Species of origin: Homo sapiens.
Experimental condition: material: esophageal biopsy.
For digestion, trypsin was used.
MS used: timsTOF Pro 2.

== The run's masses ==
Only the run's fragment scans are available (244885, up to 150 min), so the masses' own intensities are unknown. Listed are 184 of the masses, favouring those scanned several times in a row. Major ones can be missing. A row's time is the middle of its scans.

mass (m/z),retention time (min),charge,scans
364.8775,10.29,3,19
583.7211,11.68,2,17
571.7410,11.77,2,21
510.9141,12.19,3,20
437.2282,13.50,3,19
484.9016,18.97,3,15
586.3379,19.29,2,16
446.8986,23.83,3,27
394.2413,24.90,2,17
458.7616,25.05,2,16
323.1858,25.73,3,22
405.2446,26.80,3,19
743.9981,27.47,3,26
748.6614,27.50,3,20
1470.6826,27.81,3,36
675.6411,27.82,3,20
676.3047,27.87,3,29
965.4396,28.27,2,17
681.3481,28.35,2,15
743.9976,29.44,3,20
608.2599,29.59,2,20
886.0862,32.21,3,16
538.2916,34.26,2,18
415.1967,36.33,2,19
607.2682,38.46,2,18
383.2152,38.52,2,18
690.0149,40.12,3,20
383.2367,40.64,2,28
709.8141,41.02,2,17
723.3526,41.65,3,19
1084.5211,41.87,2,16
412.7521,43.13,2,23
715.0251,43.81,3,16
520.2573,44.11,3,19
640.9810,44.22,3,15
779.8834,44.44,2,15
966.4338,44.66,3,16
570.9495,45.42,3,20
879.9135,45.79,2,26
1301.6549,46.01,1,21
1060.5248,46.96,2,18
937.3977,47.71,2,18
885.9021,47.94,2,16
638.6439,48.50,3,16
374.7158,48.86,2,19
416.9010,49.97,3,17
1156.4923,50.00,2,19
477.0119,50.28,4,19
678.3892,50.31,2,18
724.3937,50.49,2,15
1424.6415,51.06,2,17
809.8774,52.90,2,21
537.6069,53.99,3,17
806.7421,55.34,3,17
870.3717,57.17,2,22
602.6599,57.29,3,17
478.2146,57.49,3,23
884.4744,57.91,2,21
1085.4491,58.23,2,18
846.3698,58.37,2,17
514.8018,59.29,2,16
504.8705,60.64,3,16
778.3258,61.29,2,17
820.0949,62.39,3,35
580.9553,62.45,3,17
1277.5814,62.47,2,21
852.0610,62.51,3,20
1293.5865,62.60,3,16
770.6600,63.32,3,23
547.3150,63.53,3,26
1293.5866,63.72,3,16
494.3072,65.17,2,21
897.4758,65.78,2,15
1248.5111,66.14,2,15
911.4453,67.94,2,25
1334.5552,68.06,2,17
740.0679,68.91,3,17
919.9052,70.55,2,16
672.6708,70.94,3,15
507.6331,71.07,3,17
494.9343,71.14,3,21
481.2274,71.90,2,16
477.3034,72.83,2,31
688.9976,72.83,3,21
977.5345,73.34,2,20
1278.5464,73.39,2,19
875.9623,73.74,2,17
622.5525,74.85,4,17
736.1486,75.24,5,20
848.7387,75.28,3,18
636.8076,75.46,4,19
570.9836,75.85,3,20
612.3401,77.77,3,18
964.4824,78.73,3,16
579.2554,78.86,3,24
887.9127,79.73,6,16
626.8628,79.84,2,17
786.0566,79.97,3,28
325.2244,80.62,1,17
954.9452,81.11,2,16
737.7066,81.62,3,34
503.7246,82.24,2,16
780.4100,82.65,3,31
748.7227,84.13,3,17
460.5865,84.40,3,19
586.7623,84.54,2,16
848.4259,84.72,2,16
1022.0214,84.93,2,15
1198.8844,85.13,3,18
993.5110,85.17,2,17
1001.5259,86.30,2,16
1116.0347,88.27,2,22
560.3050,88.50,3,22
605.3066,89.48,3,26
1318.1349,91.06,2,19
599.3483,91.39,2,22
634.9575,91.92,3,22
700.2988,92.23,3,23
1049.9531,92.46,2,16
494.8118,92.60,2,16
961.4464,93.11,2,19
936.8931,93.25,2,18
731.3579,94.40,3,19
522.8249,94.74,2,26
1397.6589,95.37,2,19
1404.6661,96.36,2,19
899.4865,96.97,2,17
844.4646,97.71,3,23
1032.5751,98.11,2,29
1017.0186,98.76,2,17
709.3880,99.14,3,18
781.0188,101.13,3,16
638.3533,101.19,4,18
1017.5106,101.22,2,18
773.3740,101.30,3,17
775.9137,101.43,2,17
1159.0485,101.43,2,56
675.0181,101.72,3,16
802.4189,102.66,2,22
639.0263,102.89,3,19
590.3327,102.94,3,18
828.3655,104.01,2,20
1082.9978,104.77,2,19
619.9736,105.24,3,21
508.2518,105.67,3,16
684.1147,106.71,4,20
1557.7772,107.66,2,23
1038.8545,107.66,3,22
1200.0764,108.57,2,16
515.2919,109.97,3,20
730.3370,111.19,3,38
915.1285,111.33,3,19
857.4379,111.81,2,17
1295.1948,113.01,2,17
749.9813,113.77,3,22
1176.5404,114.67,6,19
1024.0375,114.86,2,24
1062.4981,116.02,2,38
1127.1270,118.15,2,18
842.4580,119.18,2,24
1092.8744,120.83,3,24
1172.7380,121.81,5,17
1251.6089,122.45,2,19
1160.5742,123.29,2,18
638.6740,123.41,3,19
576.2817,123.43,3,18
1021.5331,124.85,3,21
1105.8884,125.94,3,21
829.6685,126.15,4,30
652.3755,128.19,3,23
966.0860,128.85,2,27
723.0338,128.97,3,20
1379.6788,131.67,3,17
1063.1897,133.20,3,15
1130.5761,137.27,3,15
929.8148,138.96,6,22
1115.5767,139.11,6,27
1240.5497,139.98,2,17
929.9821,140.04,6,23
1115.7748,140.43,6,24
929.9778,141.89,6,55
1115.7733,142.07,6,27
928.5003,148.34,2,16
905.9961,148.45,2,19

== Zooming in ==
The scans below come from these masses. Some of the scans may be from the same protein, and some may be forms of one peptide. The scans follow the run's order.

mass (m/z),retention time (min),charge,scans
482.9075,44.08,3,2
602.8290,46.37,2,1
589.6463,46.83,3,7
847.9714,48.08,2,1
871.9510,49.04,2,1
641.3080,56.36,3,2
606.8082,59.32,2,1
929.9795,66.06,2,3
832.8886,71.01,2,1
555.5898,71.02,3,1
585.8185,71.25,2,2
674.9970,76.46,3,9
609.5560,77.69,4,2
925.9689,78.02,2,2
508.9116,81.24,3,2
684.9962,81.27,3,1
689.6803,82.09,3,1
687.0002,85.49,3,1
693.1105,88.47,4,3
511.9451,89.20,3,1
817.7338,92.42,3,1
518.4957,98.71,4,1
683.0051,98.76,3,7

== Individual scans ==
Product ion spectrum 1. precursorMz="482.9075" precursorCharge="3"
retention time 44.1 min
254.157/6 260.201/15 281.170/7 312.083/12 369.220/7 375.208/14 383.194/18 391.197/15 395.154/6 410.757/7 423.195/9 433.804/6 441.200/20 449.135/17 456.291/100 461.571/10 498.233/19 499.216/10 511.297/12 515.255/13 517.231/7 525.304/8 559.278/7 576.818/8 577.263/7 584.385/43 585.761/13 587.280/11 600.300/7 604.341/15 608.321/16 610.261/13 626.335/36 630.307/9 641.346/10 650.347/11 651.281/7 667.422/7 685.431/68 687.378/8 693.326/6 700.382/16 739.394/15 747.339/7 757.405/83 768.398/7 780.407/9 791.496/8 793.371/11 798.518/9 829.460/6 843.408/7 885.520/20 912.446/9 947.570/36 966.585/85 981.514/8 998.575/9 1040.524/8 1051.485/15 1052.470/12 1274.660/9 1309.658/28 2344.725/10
Assignment: M[Oxidation]EGDLKGPEVDIK
Match confidence: very high
Source protein: Neuroblast differentiation-associated protein AHNAK (AHNAK, Q09666)
Annotation:
| m/z | ion |
|---|---|
| 260.201 | y2 |
| 383.194 | internal GPEV |
| 441.200 | internal PEVD |
| 449.135 | b4 |
| 576.818 | y11-H2O 2+ |
| 585.761 | b11-NH3 2+ |
| 641.346 | y12-H2O 2+ |
| 650.347 | y12 2+ |
| 700.382 | y6 |
| 739.394 | y7-H2O |
| 747.339 | b7 |
| 757.405 | y7 |
| 885.520 | y8 |
| 998.575 | y9 |

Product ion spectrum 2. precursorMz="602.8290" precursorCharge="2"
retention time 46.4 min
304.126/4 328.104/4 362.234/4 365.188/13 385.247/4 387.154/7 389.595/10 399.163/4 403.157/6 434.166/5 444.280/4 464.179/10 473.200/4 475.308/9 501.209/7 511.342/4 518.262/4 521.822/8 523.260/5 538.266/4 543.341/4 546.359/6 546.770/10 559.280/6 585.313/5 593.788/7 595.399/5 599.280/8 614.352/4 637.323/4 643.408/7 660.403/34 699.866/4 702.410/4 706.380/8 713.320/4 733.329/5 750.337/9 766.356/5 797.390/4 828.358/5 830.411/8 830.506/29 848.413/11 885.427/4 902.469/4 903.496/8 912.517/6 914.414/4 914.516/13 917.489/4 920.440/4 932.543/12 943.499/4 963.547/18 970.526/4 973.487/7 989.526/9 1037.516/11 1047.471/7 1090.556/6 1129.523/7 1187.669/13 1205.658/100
Assignment: M[Dioxidation]KGDVVVSLPK
Match confidence: low
Source protein: Neuroblast differentiation-associated protein AHNAK (AHNAK, Q09666), if the peptide is right
Annotation:
| m/z | ion |
|---|---|
| 444.280 | y4 |
| 464.179 | b4 |
| 543.341 | y5 |
| 830.411 | b8-H2O |
| 848.413 | b8 |
| 943.499 | b9-H2O |

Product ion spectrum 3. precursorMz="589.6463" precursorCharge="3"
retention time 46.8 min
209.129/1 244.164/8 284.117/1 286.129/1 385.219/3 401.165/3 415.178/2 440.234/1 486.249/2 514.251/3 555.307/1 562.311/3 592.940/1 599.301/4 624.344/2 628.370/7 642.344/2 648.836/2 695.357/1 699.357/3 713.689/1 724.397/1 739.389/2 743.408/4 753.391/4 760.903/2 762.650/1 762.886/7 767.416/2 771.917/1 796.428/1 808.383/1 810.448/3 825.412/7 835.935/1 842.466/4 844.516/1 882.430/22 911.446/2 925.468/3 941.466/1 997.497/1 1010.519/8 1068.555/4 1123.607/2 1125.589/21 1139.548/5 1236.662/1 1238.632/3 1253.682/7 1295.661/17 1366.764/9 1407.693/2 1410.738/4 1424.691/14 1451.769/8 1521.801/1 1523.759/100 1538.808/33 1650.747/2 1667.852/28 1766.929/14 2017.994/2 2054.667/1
Assignment: VEGDLKGPEVDIRDPK
Match confidence: very high
Source protein: Neuroblast differentiation-associated protein AHNAK (AHNAK, Q09666)
Annotation:
| m/z | ion |
|---|---|
| 244.164 | y2 |
| 385.219 | internal DIR |
| 401.165 | b4 |
| 415.178 | internal EGDL |
| 514.251 | b5 |
| 624.344 | b6-H2O |
| 628.370 | y5 |
| 642.344 | b6 |
| 699.357 | b7 |
| 743.408 | y6 |
| 753.391 | b14-H2O 2+ |
| 760.903 | y14-H2O 2+ |
| 796.428 | b8 |
| 825.412 | y15-H2O 2+ |
| 842.466 | y7 |
| 925.468 | b9 |
| 1068.555 | y9 |
| 1125.589 | y10 |
| 1139.548 | b11 |
| 1236.662 | y11-NH3 |
| 1253.682 | y11 |
| 1366.764 | y12 |
| 1521.801 | y14-NH3 |
| 1523.759 | b14 |
| 1538.808 | y14 |
| 1667.852 | y15 |
| 1766.929 | prec |

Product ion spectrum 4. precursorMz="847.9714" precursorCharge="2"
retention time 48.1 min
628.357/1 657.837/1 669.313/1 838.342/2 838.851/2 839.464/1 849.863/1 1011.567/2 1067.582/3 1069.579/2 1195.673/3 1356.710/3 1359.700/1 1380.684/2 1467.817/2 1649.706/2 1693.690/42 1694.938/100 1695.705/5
Assignment: VEGTLKGPEVDLKGPR
Match confidence: low
Source protein: Neuroblast differentiation-associated protein AHNAK (AHNAK, Q09666), if the peptide is right
Annotation:
| m/z | ion |
|---|---|
| 628.357 | b6 |
| 839.464 | prec-NH3 2+ |
| 1067.582 | y10 |
| 1195.673 | y11 |
| 1694.938 | prec |

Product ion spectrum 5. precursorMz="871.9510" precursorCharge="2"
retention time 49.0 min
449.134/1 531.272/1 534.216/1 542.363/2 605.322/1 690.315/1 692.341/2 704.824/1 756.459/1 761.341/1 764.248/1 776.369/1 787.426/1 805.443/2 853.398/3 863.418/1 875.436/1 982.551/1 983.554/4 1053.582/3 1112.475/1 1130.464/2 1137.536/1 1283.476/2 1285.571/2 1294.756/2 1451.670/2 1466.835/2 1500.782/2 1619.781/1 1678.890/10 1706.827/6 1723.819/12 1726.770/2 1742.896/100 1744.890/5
Assignment: M[Oxidation]EGDLKAPEVDIKGPK
Match confidence: high
Source protein: Neuroblast differentiation-associated protein AHNAK (AHNAK, Q09666)
Annotation:
| m/z | ion |
|---|---|
| 449.134 | b4 |
| 542.363 | y5 |
| 690.315 | b6 |
| 756.459 | y7 |
| 761.341 | b7 |
| 863.418 | prec-NH3 2+ |
| 982.551 | y9 |
| 1053.582 | y10 |
| 1137.536 | b11-CH4SO |
| 1294.756 | y12 |
| 1466.835 | y14 |
| 1742.896 | prec |

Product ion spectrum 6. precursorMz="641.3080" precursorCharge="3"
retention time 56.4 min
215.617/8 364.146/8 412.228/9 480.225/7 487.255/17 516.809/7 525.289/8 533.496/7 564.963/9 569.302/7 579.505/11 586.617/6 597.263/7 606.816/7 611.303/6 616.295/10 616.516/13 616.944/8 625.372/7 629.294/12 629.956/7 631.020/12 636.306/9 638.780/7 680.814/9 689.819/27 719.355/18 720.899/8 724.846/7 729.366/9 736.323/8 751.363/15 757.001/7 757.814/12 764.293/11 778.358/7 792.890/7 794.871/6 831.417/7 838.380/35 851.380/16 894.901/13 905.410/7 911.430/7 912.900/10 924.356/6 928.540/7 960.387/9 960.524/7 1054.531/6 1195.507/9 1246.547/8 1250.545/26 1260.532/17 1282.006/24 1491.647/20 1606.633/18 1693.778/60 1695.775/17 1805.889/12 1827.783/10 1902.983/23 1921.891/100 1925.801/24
Assignment: VESDLKGPEVDIEGPEGK and an aluminium ion in place of three protons (+23.958 Da), position not fixed by the fragments
Match confidence: high
Source protein: Neuroblast differentiation-associated protein AHNAK (AHNAK, Q09666)
Annotation:
| m/z | ion |
|---|---|
| 215.617 | y4 2+ |
| 487.255 | y5 |
| 597.263 | b11 2+ |
| 616.295 | y6 |
| 680.814 | y13-H2O 2+ |
| 689.819 | y13 2+ |
| 729.366 | b7 |
| 794.871 | y15-H2O 2+ |
| 838.380 | y16-H2O 2+ |
| 851.380 | b16-NH3 2+ |
| 1054.531 | b10 |
| 1250.545 | y12 |
| 1693.778 | y16 |
| 1921.891 | prec |

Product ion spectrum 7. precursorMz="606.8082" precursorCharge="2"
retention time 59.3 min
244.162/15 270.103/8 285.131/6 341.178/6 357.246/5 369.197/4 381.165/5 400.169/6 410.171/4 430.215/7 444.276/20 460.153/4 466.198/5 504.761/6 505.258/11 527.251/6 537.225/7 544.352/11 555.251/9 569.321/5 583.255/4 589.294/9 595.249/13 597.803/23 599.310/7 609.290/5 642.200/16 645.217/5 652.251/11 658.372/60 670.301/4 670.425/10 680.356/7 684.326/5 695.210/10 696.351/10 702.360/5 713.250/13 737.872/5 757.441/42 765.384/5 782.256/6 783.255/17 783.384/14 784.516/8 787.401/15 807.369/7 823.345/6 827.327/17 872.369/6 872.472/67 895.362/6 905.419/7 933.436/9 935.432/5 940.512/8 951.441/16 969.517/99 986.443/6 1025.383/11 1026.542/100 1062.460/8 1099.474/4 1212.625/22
Assignment: GEGPDVDVSLPK
Match confidence: very high
Source protein: Neuroblast differentiation-associated protein AHNAK (AHNAK, Q09666)
Annotation:
| m/z | ion |
|---|---|
| 244.162 | y2 |
| 357.246 | y3 |
| 444.276 | y4 |
| 504.761 | y10-H2O 2+ |
| 505.258 | y10-NH3 2+ |
| 537.225 | b6-H2O |
| 597.803 | prec-H2O 2+ |
| 652.251 | b7-H2O |
| 658.372 | y6 |
| 757.441 | y7 |
| 872.472 | y8 |
| 951.441 | b10-H2O |
| 969.517 | y9 |
| 1026.542 | y10 |

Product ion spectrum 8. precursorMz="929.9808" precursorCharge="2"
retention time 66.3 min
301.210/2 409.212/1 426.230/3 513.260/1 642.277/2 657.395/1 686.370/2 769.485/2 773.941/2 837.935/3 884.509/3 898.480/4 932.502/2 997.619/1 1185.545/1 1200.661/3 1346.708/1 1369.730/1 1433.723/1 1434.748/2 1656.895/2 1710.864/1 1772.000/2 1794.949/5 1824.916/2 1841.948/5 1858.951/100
Assignment: SPQISM[Oxidation]SDIDLNLKGPK
Match confidence: high
Source protein: Neuroblast differentiation-associated protein AHNAK (AHNAK, Q09666)
Annotation:
| m/z | ion |
|---|---|
| 409.212 | b4-NH3 |
| 426.230 | b4 |
| 513.260 | b5 |
| 642.277 | b6-H2O |
| 769.485 | y7 |
| 837.935 | y15 2+ |
| 884.509 | y8 |
| 1185.545 | b11-H2O |
| 1346.708 | y12 |
| 1433.723 | y13 |
| 1858.951 | prec |

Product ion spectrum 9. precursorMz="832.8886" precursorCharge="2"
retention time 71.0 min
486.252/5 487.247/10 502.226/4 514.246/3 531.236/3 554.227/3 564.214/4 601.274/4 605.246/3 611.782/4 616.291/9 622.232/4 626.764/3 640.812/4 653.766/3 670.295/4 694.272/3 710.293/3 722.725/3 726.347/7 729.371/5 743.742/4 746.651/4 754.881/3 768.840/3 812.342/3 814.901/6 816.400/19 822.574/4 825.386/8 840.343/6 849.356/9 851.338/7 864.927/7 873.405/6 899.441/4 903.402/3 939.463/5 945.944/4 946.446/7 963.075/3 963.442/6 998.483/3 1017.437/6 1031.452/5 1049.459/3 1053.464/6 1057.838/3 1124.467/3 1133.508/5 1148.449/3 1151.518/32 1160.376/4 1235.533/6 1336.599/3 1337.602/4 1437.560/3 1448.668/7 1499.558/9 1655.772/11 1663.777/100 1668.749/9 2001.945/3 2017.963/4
Assignment: VDIDAPDVSIEGPDAK with an aluminium ion in place of three protons (+23.958 Da); the site is not settled
Match confidence: high
Source protein: Neuroblast differentiation-associated protein AHNAK (AHNAK, Q09666)
Annotation:
| m/z | ion |
|---|---|
| 486.252 | a5 |
| 487.247 | y5 |
| 514.246 | b5 |
| 611.782 | y12 2+ |
| 616.291 | y6 |
| 729.371 | y7 |
| 816.400 | y8 |
| 849.356 | b8 |
| 1031.452 | b10-H2O |
| 1049.459 | b10 |
| 1133.508 | y11-H2O |
| 1151.518 | y11 |
| 1235.533 | b12 |
| 1337.602 | y13 |

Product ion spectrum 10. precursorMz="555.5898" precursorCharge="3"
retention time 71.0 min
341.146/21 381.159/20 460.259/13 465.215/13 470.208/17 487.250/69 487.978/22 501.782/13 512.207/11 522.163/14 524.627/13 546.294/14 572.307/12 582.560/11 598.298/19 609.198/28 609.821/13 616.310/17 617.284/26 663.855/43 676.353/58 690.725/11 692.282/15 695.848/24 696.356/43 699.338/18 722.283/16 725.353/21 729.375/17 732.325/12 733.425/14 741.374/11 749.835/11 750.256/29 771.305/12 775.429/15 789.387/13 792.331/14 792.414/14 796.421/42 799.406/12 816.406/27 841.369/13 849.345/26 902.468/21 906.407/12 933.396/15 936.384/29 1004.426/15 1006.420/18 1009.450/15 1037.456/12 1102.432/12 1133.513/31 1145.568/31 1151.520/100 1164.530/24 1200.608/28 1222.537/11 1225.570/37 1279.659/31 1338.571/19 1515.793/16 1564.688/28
Assignment: VDIDAPDVSIEGPDAK + an aluminium ion in place of three protons (+23.958 Da) (site open)
Match confidence: low
Source protein: Neuroblast differentiation-associated protein AHNAK (AHNAK, Q09666), if the peptide is right
Annotation:
| m/z | ion |
|---|---|
| 341.146 | internal GPDA |
| 487.250 | y5 |
| 729.375 | y7 |
| 816.406 | y8 |
| 849.345 | b8 |
| 936.384 | b9 |
| 1133.513 | y11-H2O |
| 1151.520 | y11 |
| 1222.537 | y12 |

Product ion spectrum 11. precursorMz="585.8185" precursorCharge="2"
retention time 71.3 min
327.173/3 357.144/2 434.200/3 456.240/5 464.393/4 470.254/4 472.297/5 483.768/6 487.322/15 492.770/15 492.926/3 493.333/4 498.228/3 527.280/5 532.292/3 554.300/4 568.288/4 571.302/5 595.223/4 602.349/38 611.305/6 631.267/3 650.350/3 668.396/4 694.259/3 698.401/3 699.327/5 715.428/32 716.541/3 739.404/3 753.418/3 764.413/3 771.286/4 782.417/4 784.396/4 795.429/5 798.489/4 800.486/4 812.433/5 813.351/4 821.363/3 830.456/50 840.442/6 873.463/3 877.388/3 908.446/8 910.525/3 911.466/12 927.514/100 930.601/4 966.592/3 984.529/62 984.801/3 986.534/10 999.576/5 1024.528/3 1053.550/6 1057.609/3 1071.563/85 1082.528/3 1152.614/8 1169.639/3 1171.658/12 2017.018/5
Assignment: VSGPDLDLNLK
Match confidence: very high
Source protein: Neuroblast differentiation-associated protein AHNAK (AHNAK, Q09666)
Annotation:
| m/z | ion |
|---|---|
| 456.240 | internal LDLN |
| 483.768 | y9-H2O 2+ |
| 487.322 | y4 |
| 492.770 | y9 2+ |
| 527.280 | y10-H2O 2+ |
| 602.349 | y5 |
| 698.401 | y6-NH3 |
| 715.428 | y6 |
| 830.456 | y7 |
| 927.514 | y8 |
| 984.529 | y9 |
| 1024.528 | b10 |
| 1053.550 | y10-H2O |
| 1071.563 | y10 |

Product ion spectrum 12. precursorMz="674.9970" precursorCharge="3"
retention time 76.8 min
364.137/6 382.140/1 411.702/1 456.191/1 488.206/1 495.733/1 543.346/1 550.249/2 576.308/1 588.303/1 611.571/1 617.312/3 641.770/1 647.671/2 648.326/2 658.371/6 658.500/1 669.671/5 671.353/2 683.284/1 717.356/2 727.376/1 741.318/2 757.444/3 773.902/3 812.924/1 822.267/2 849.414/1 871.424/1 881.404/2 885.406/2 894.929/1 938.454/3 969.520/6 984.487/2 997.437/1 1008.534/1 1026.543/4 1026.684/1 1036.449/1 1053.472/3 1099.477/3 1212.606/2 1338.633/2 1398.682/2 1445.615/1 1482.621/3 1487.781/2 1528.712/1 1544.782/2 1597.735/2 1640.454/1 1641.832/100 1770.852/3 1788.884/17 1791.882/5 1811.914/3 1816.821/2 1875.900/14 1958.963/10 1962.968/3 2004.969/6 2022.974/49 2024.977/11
Compared with scan 7, this peptide measures about 810.37 Da heavier. Recurring here: that scan's y6, y7, y9 and y10.
Assignment: FSM[Oxidation]PGFKGEGPDVDVSLPK
Match confidence: very high
Source protein: Neuroblast differentiation-associated protein AHNAK (AHNAK, Q09666)
Annotation:
| m/z | ion |
|---|---|
| 382.140 | b3 |
| 543.346 | y5 |
| 658.371 | y6 |
| 683.284 | b6 |
| 757.444 | y7 |
| 881.404 | b17-H2O 2+ |
| 894.929 | y17 2+ |
| 938.454 | y18 2+ |
| 969.520 | y9 |
| 997.437 | b9 |
| 1008.534 | y10-H2O |
| 1026.543 | y10 |
| 1036.449 | b10-H2O |
| 1212.606 | y12 |
| 1487.781 | y14 |
| 1544.782 | y15 |
| 1641.832 | y16 |
| 1770.852 | y17-H2O |
| 1788.884 | y17 |
| 1811.914 | y18-CH4SO |
| 1875.900 | y18 |
| 2022.974 | prec |

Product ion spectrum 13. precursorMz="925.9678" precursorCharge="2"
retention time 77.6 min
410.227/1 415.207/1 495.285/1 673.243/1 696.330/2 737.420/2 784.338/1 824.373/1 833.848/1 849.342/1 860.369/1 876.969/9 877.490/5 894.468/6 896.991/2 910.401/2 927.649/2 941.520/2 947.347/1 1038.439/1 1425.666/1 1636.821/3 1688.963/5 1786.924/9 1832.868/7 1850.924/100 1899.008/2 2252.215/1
Assignment: LS[Phospho]GPSLKM[Oxidation]PSLEISAPK
Match confidence: very low
Close rivals: LSGPS[Phospho]LKM[Oxidation]PSLEISAPK - very low
Source protein: Neuroblast differentiation-associated protein AHNAK (AHNAK, Q09666), if the peptide is right
Annotation, assuming the first:
| m/z | ion |
|---|---|
| 876.969 | prec-H3PO4 2+ |
| 910.401 | b8 |
| 941.520 | y9 |
| 1850.924 | prec |

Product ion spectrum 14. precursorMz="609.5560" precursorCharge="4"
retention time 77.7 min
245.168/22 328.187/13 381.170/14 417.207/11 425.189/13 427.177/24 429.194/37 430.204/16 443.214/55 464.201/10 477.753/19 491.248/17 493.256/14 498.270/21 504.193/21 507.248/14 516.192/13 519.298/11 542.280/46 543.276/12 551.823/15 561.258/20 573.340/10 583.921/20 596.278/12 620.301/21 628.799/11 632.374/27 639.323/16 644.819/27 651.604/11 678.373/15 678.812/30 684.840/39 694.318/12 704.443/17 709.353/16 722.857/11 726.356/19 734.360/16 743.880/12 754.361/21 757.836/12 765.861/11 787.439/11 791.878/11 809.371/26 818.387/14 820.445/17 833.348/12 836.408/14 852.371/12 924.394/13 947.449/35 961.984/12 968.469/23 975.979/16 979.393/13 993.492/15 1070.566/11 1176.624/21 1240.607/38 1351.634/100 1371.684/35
Assignment: VDIDVPDVDVQGPDW[Oxidation]HLKM[Oxidation]PK
Match confidence: low
Close rivals: VDIDVPDVDVQGP[Oxidation]DWHLKM[Oxidation]PK - very low; VDIDVPDVDVQGPDWH[Oxidation]LKM[Oxidation]PK - very low
Source protein: Neuroblast differentiation-associated protein AHNAK (AHNAK, Q09666), if the peptide is right
Annotation, assuming the first:
| m/z | ion |
|---|---|
| 328.187 | b3 |
| 429.194 | internal DVDV |
| 443.214 | b4 |
| 477.753 | y7-NH3 2+ |
| 519.298 | y4 |
| 542.280 | b5 |
| 632.374 | y5 |
| 639.323 | b6 |
| 684.840 | y11 2+ |
| 734.360 | y12 2+ |
| 754.361 | b7 |
| 791.878 | y13 2+ |
| 947.449 | y16 2+ |
| 968.469 | b9 |
| 1240.607 | y10 |
| 1351.634 | y11-NH3 |

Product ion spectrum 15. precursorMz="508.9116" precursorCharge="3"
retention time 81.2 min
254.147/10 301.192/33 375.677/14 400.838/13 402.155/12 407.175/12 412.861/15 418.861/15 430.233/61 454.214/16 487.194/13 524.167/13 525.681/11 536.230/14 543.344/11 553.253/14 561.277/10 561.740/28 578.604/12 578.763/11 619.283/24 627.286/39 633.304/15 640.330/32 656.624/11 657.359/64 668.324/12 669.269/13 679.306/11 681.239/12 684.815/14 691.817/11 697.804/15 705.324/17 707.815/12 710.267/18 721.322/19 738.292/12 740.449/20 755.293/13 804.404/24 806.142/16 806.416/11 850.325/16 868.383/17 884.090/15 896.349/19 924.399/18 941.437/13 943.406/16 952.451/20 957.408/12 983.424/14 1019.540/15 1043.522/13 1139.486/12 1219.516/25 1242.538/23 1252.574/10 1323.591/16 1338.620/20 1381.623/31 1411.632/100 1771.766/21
Assignment: ISAPNVDFNLEGPK with an aluminium ion in place of three protons (+23.958 Da) (unlocalised)
Match confidence: high
Source protein: Neuroblast differentiation-associated protein AHNAK (AHNAK, Q09666)
Annotation:
| m/z | ion |
|---|---|
| 254.147 | b3-H2O |
| 301.192 | y3 |
| 430.233 | y4 |
| 578.763 | y10 2+ |
| 627.286 | y11 2+ |
| 640.330 | y6-NH3 |
| 657.359 | y6 |
| 697.804 | y13-NH3 2+ |
| 721.322 | b7 |
| 868.383 | b8 |
| 943.406 | y8 |
| 1139.486 | y10-NH3 |
| 1411.632 | y13 |

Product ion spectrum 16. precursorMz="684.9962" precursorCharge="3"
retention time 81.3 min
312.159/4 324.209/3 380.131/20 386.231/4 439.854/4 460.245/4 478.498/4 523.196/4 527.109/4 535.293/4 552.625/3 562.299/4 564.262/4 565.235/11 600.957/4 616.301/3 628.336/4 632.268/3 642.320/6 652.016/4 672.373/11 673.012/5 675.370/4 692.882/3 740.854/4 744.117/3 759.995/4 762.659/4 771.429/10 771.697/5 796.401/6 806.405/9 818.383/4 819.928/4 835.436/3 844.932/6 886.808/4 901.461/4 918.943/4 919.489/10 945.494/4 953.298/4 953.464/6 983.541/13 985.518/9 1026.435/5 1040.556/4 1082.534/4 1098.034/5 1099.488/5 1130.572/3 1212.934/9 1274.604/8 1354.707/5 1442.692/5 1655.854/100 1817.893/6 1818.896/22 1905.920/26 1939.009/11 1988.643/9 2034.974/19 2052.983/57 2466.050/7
Assignment: FSM[Dioxidation]PGFKGEGPDVDVTLPK
Match confidence: low
Source protein: Neuroblast differentiation-associated protein AHNAK (AHNAK, Q09666), if the peptide is right
Annotation:
| m/z | ion |
|---|---|
| 380.131 | b3-H2O |
| 386.231 | y7 2+ |
| 552.625 | y16 3+ |
| 819.928 | y16-NH3 2+ |
| 953.464 | y18 2+ |
| 983.541 | y9 |
| 1040.556 | y10 |
| 1354.707 | y13 |
| 1655.854 | y16 |
| 1818.896 | y17 |
| 1905.920 | y18 |
| 2052.983 | prec |

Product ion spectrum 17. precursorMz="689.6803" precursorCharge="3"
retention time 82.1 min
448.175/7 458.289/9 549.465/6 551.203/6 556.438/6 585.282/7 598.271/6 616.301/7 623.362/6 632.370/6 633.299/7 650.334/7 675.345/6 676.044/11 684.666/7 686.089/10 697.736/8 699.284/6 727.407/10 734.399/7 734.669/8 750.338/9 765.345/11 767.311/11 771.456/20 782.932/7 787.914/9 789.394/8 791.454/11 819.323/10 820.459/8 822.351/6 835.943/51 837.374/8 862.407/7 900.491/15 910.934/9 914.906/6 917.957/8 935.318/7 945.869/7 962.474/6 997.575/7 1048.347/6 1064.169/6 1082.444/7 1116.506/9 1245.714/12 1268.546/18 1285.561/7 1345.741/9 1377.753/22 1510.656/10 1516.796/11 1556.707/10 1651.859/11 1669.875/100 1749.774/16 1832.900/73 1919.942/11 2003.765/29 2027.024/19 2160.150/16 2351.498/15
Assignment: FSM[Dioxidation]PGFKGEGPEVDVTLPK
Match confidence: high
Source protein: Neuroblast differentiation-associated protein AHNAK (AHNAK, Q09666)
Annotation:
| m/z | ion |
|---|---|
| 458.289 | y4 |
| 699.284 | b6 |
| 771.456 | y7 |
| 900.491 | y8 |
| 997.575 | y9 |
| 1510.656 | b14 |
| 1651.859 | y16-H2O |
| 1669.875 | y16 |
| 1832.900 | y17 |
| 1919.942 | y18 |

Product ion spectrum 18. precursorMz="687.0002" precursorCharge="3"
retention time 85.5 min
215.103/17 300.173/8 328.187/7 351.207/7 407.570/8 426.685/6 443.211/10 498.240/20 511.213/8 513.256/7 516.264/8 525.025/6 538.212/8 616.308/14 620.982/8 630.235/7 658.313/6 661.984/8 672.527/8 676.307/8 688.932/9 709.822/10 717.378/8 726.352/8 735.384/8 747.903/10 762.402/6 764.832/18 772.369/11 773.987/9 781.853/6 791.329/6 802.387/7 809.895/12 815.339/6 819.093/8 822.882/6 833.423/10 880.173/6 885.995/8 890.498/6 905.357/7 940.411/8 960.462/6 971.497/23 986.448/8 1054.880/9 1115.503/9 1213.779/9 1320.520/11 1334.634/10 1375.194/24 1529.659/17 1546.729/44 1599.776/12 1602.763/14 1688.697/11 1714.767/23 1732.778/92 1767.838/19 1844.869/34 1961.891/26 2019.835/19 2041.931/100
Assignment: VDINAPDVDVHGPDW[Dioxidation]HLK
Match confidence: very low
Source protein: Neuroblast differentiation-associated protein AHNAK (AHNAK, Q09666), if the peptide is right
Annotation:
| m/z | ion |
|---|---|
| 215.103 | b2 |
| 328.187 | b3 |
| 1546.729 | y13 |

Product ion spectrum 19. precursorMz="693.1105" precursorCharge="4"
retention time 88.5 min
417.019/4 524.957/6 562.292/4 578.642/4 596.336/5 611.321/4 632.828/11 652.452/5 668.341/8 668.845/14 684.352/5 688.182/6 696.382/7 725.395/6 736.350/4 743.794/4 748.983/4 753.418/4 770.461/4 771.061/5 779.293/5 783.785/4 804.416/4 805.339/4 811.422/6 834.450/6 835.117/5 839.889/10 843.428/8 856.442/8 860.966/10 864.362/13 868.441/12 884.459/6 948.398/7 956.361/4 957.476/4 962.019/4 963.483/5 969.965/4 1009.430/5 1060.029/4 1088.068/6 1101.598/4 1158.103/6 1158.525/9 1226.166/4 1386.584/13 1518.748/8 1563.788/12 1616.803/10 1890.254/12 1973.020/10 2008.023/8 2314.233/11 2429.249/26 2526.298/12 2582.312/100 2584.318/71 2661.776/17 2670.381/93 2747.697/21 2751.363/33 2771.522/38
Assignment: unidentified

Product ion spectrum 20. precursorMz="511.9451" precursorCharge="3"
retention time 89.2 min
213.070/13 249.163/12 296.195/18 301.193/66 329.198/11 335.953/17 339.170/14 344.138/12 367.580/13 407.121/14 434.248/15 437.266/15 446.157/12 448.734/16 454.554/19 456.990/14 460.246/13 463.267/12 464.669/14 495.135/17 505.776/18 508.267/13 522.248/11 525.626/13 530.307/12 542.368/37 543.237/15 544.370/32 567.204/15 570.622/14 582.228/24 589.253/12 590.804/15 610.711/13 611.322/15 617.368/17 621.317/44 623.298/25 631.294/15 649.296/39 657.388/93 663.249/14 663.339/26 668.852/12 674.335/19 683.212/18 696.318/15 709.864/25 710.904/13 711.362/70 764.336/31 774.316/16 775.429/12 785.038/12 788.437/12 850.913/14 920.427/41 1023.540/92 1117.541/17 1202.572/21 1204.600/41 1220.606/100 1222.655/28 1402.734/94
Assignment: ISIPDVDLDLKGPK with an aluminium ion in place of three protons (+23.958 Da); the site is not settled
Match confidence: low
Source protein: Neuroblast differentiation-associated protein AHNAK (AHNAK, Q09666), if the peptide is right
Annotation:
| m/z | ion |
|---|---|
| 296.195 | b3-H2O |
| 329.198 | y6 2+ |
| 508.267 | b5-H2O |
| 542.368 | y5 |
| 657.388 | y6 |
| 764.336 | b7 |
| 1220.606 | y11 |

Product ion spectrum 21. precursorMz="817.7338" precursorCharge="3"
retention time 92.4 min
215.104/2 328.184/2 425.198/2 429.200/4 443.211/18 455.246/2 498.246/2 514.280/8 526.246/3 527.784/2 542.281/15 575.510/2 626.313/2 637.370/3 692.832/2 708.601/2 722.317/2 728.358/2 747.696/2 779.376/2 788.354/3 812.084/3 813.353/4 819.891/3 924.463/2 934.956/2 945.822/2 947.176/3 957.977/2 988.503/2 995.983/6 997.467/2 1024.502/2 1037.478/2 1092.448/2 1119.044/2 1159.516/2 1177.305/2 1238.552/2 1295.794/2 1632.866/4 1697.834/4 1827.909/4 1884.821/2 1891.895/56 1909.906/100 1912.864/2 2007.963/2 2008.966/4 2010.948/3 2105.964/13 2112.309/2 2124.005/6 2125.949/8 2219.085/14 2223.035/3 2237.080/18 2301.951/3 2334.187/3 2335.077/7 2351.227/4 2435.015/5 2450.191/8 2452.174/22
Assignment: unassigned

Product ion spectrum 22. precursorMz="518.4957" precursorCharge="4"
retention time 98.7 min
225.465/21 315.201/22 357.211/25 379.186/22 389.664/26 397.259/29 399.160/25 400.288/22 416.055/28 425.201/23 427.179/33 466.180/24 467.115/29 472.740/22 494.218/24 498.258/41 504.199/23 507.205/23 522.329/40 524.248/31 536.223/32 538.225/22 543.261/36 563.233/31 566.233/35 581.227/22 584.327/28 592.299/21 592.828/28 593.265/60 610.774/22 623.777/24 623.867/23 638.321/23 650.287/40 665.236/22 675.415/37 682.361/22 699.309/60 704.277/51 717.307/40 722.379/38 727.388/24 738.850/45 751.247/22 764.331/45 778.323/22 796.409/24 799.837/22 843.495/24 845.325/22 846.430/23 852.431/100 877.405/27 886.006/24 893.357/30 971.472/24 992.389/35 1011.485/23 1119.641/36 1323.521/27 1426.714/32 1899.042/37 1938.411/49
Assignment: VDIDVPDVDVQGPDWHLK, carrying an aluminium ion in place of three protons (+23.958 Da) at an undetermined site
Match confidence: very low
Source protein: Neuroblast differentiation-associated protein AHNAK (AHNAK, Q09666), if the peptide is right
Annotation:
| m/z | ion |
|---|---|
| 397.259 | y3 |
| 566.233 | b5 |
| 638.321 | y11-H2O 2+ |
| 778.323 | b7 |
| 852.431 | y7 |
| 877.405 | b8 |

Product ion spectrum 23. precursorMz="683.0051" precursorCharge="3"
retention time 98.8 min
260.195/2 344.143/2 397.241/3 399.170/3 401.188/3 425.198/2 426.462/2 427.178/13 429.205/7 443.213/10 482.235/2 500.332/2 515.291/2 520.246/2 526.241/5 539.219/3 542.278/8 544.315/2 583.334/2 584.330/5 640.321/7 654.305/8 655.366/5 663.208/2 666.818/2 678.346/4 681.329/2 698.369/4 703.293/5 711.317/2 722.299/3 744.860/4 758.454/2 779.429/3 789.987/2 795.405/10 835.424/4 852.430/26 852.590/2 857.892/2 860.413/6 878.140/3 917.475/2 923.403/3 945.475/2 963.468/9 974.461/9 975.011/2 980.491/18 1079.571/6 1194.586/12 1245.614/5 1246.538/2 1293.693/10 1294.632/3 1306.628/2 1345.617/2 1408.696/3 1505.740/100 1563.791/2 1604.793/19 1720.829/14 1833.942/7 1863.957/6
Assignment: VDIDVPDVDVQGPDWHLK
Match confidence: very high
Source protein: Neuroblast differentiation-associated protein AHNAK (AHNAK, Q09666)
Annotation:
| m/z | ion |
|---|---|
| 260.195 | y2 |
| 344.143 | internal DID |
| 425.198 | b4-H2O |
| 427.178 | internal DVPD |
| 443.213 | b4 |
| 482.235 | y8-NH3 2+ |
| 542.278 | b5 |
| 583.334 | y4 |
| 654.305 | internal PDVDVQ |
| 681.329 | y5-NH3 |
| 698.369 | y5 |
| 744.860 | y13-NH3 2+ |
| 795.405 | y6 |
| 835.424 | b8-H2O |
| 852.430 | y7 |
| 860.413 | y15 2+ |
| 963.468 | y8-NH3 |
| 974.461 | y17 2+ |
| 980.491 | y8 |
| 1079.571 | y9 |
| 1194.586 | y10 |
| 1408.696 | y12 |
| 1505.740 | y13 |
| 1604.793 | y14 |

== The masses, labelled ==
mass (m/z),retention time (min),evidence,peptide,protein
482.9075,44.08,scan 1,M[Oxidation]EGDLKGPEVDIK,AHNAK
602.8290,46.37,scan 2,M[Dioxidation]KGDVVVSLPK (only a guess),"AHNAK, if the peptide is right"
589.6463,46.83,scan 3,VEGDLKGPEVDIRDPK,AHNAK
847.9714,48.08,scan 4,VEGTLKGPEVDLKGPR (uncertain),"AHNAK, if the peptide is right"
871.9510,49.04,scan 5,M[Oxidation]EGDLKAPEVDIKGPK,AHNAK
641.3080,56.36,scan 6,VESDLKGPEVDIEGPEGK + an aluminium ion in place of three protons (+23.958 Da) (site open),AHNAK
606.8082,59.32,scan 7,GEGPDVDVSLPK,AHNAK
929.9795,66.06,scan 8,SPQISM[Oxidation]SDIDLNLKGPK,AHNAK
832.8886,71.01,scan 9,VDIDAPDVSIEGPDAK with an aluminium ion in place of three protons (+23.958 Da) (unlocalised),AHNAK
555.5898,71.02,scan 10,"VDIDAPDVSIEGPDAK, carrying an aluminium ion in place of three protons (+23.958 Da) at an undetermined site (only a guess)","AHNAK, if the peptide is right"
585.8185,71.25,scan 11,VSGPDLDLNLK,AHNAK
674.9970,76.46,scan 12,FSM[Oxidation]PGFKGEGPDVDVSLPK,AHNAK
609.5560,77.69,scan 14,VDIDVPDVDVQGPDW[Oxidation]HLKM[Oxidation]PK (uncertain),"AHNAK, if the peptide is right"
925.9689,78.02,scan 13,LS[Phospho]GPSLKM[Oxidation]PSLEISAPK (only a guess),"AHNAK, if the peptide is right"
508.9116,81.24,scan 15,ISAPNVDFNLEGPK with an aluminium ion in place of three protons (+23.958 Da) (unlocalised),AHNAK
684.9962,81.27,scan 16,FSM[Dioxidation]PGFKGEGPDVDVTLPK (only a guess),"AHNAK, if the peptide is right"
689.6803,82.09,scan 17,FSM[Dioxidation]PGFKGEGPEVDVTLPK,AHNAK
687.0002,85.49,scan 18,VDINAPDVDVHGPDW[Dioxidation]HLK (only a guess),"AHNAK, if the peptide is right"
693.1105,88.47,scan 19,no label,-
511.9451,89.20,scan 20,ISIPDVDLDLKGPK with an aluminium ion in place of three protons (+23.958 Da); the site is not settled (only a guess),"AHNAK, if the peptide is right"
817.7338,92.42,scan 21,no label,-
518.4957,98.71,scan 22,VDIDVPDVDVQGPDWHLK with an aluminium ion in place of three protons (+23.958 Da) (unlocalised) (only a guess),"AHNAK, if the peptide is right"
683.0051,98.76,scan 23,VDIDVPDVDVQGPDWHLK,AHNAK

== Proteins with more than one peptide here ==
- Scans 1, 3, 5, 6, 7, 8, 9, 11, 12, 15, 17 and 23: 12 peptides of Neuroblast differentiation-associated protein AHNAK (AHNAK, Q09666). These scans cover residues 3610-3628, 3770-3782, 4026-4041, 4170-4187, 4352-4367, 4484-4501, 4516-4532, 4618-4633, 4788-4806, 5297-5307 and 5447-5460 of its 5890 residues. Scans 2, 4, 10, 13, 14, 16, 18, 20 and 22 may belong here too.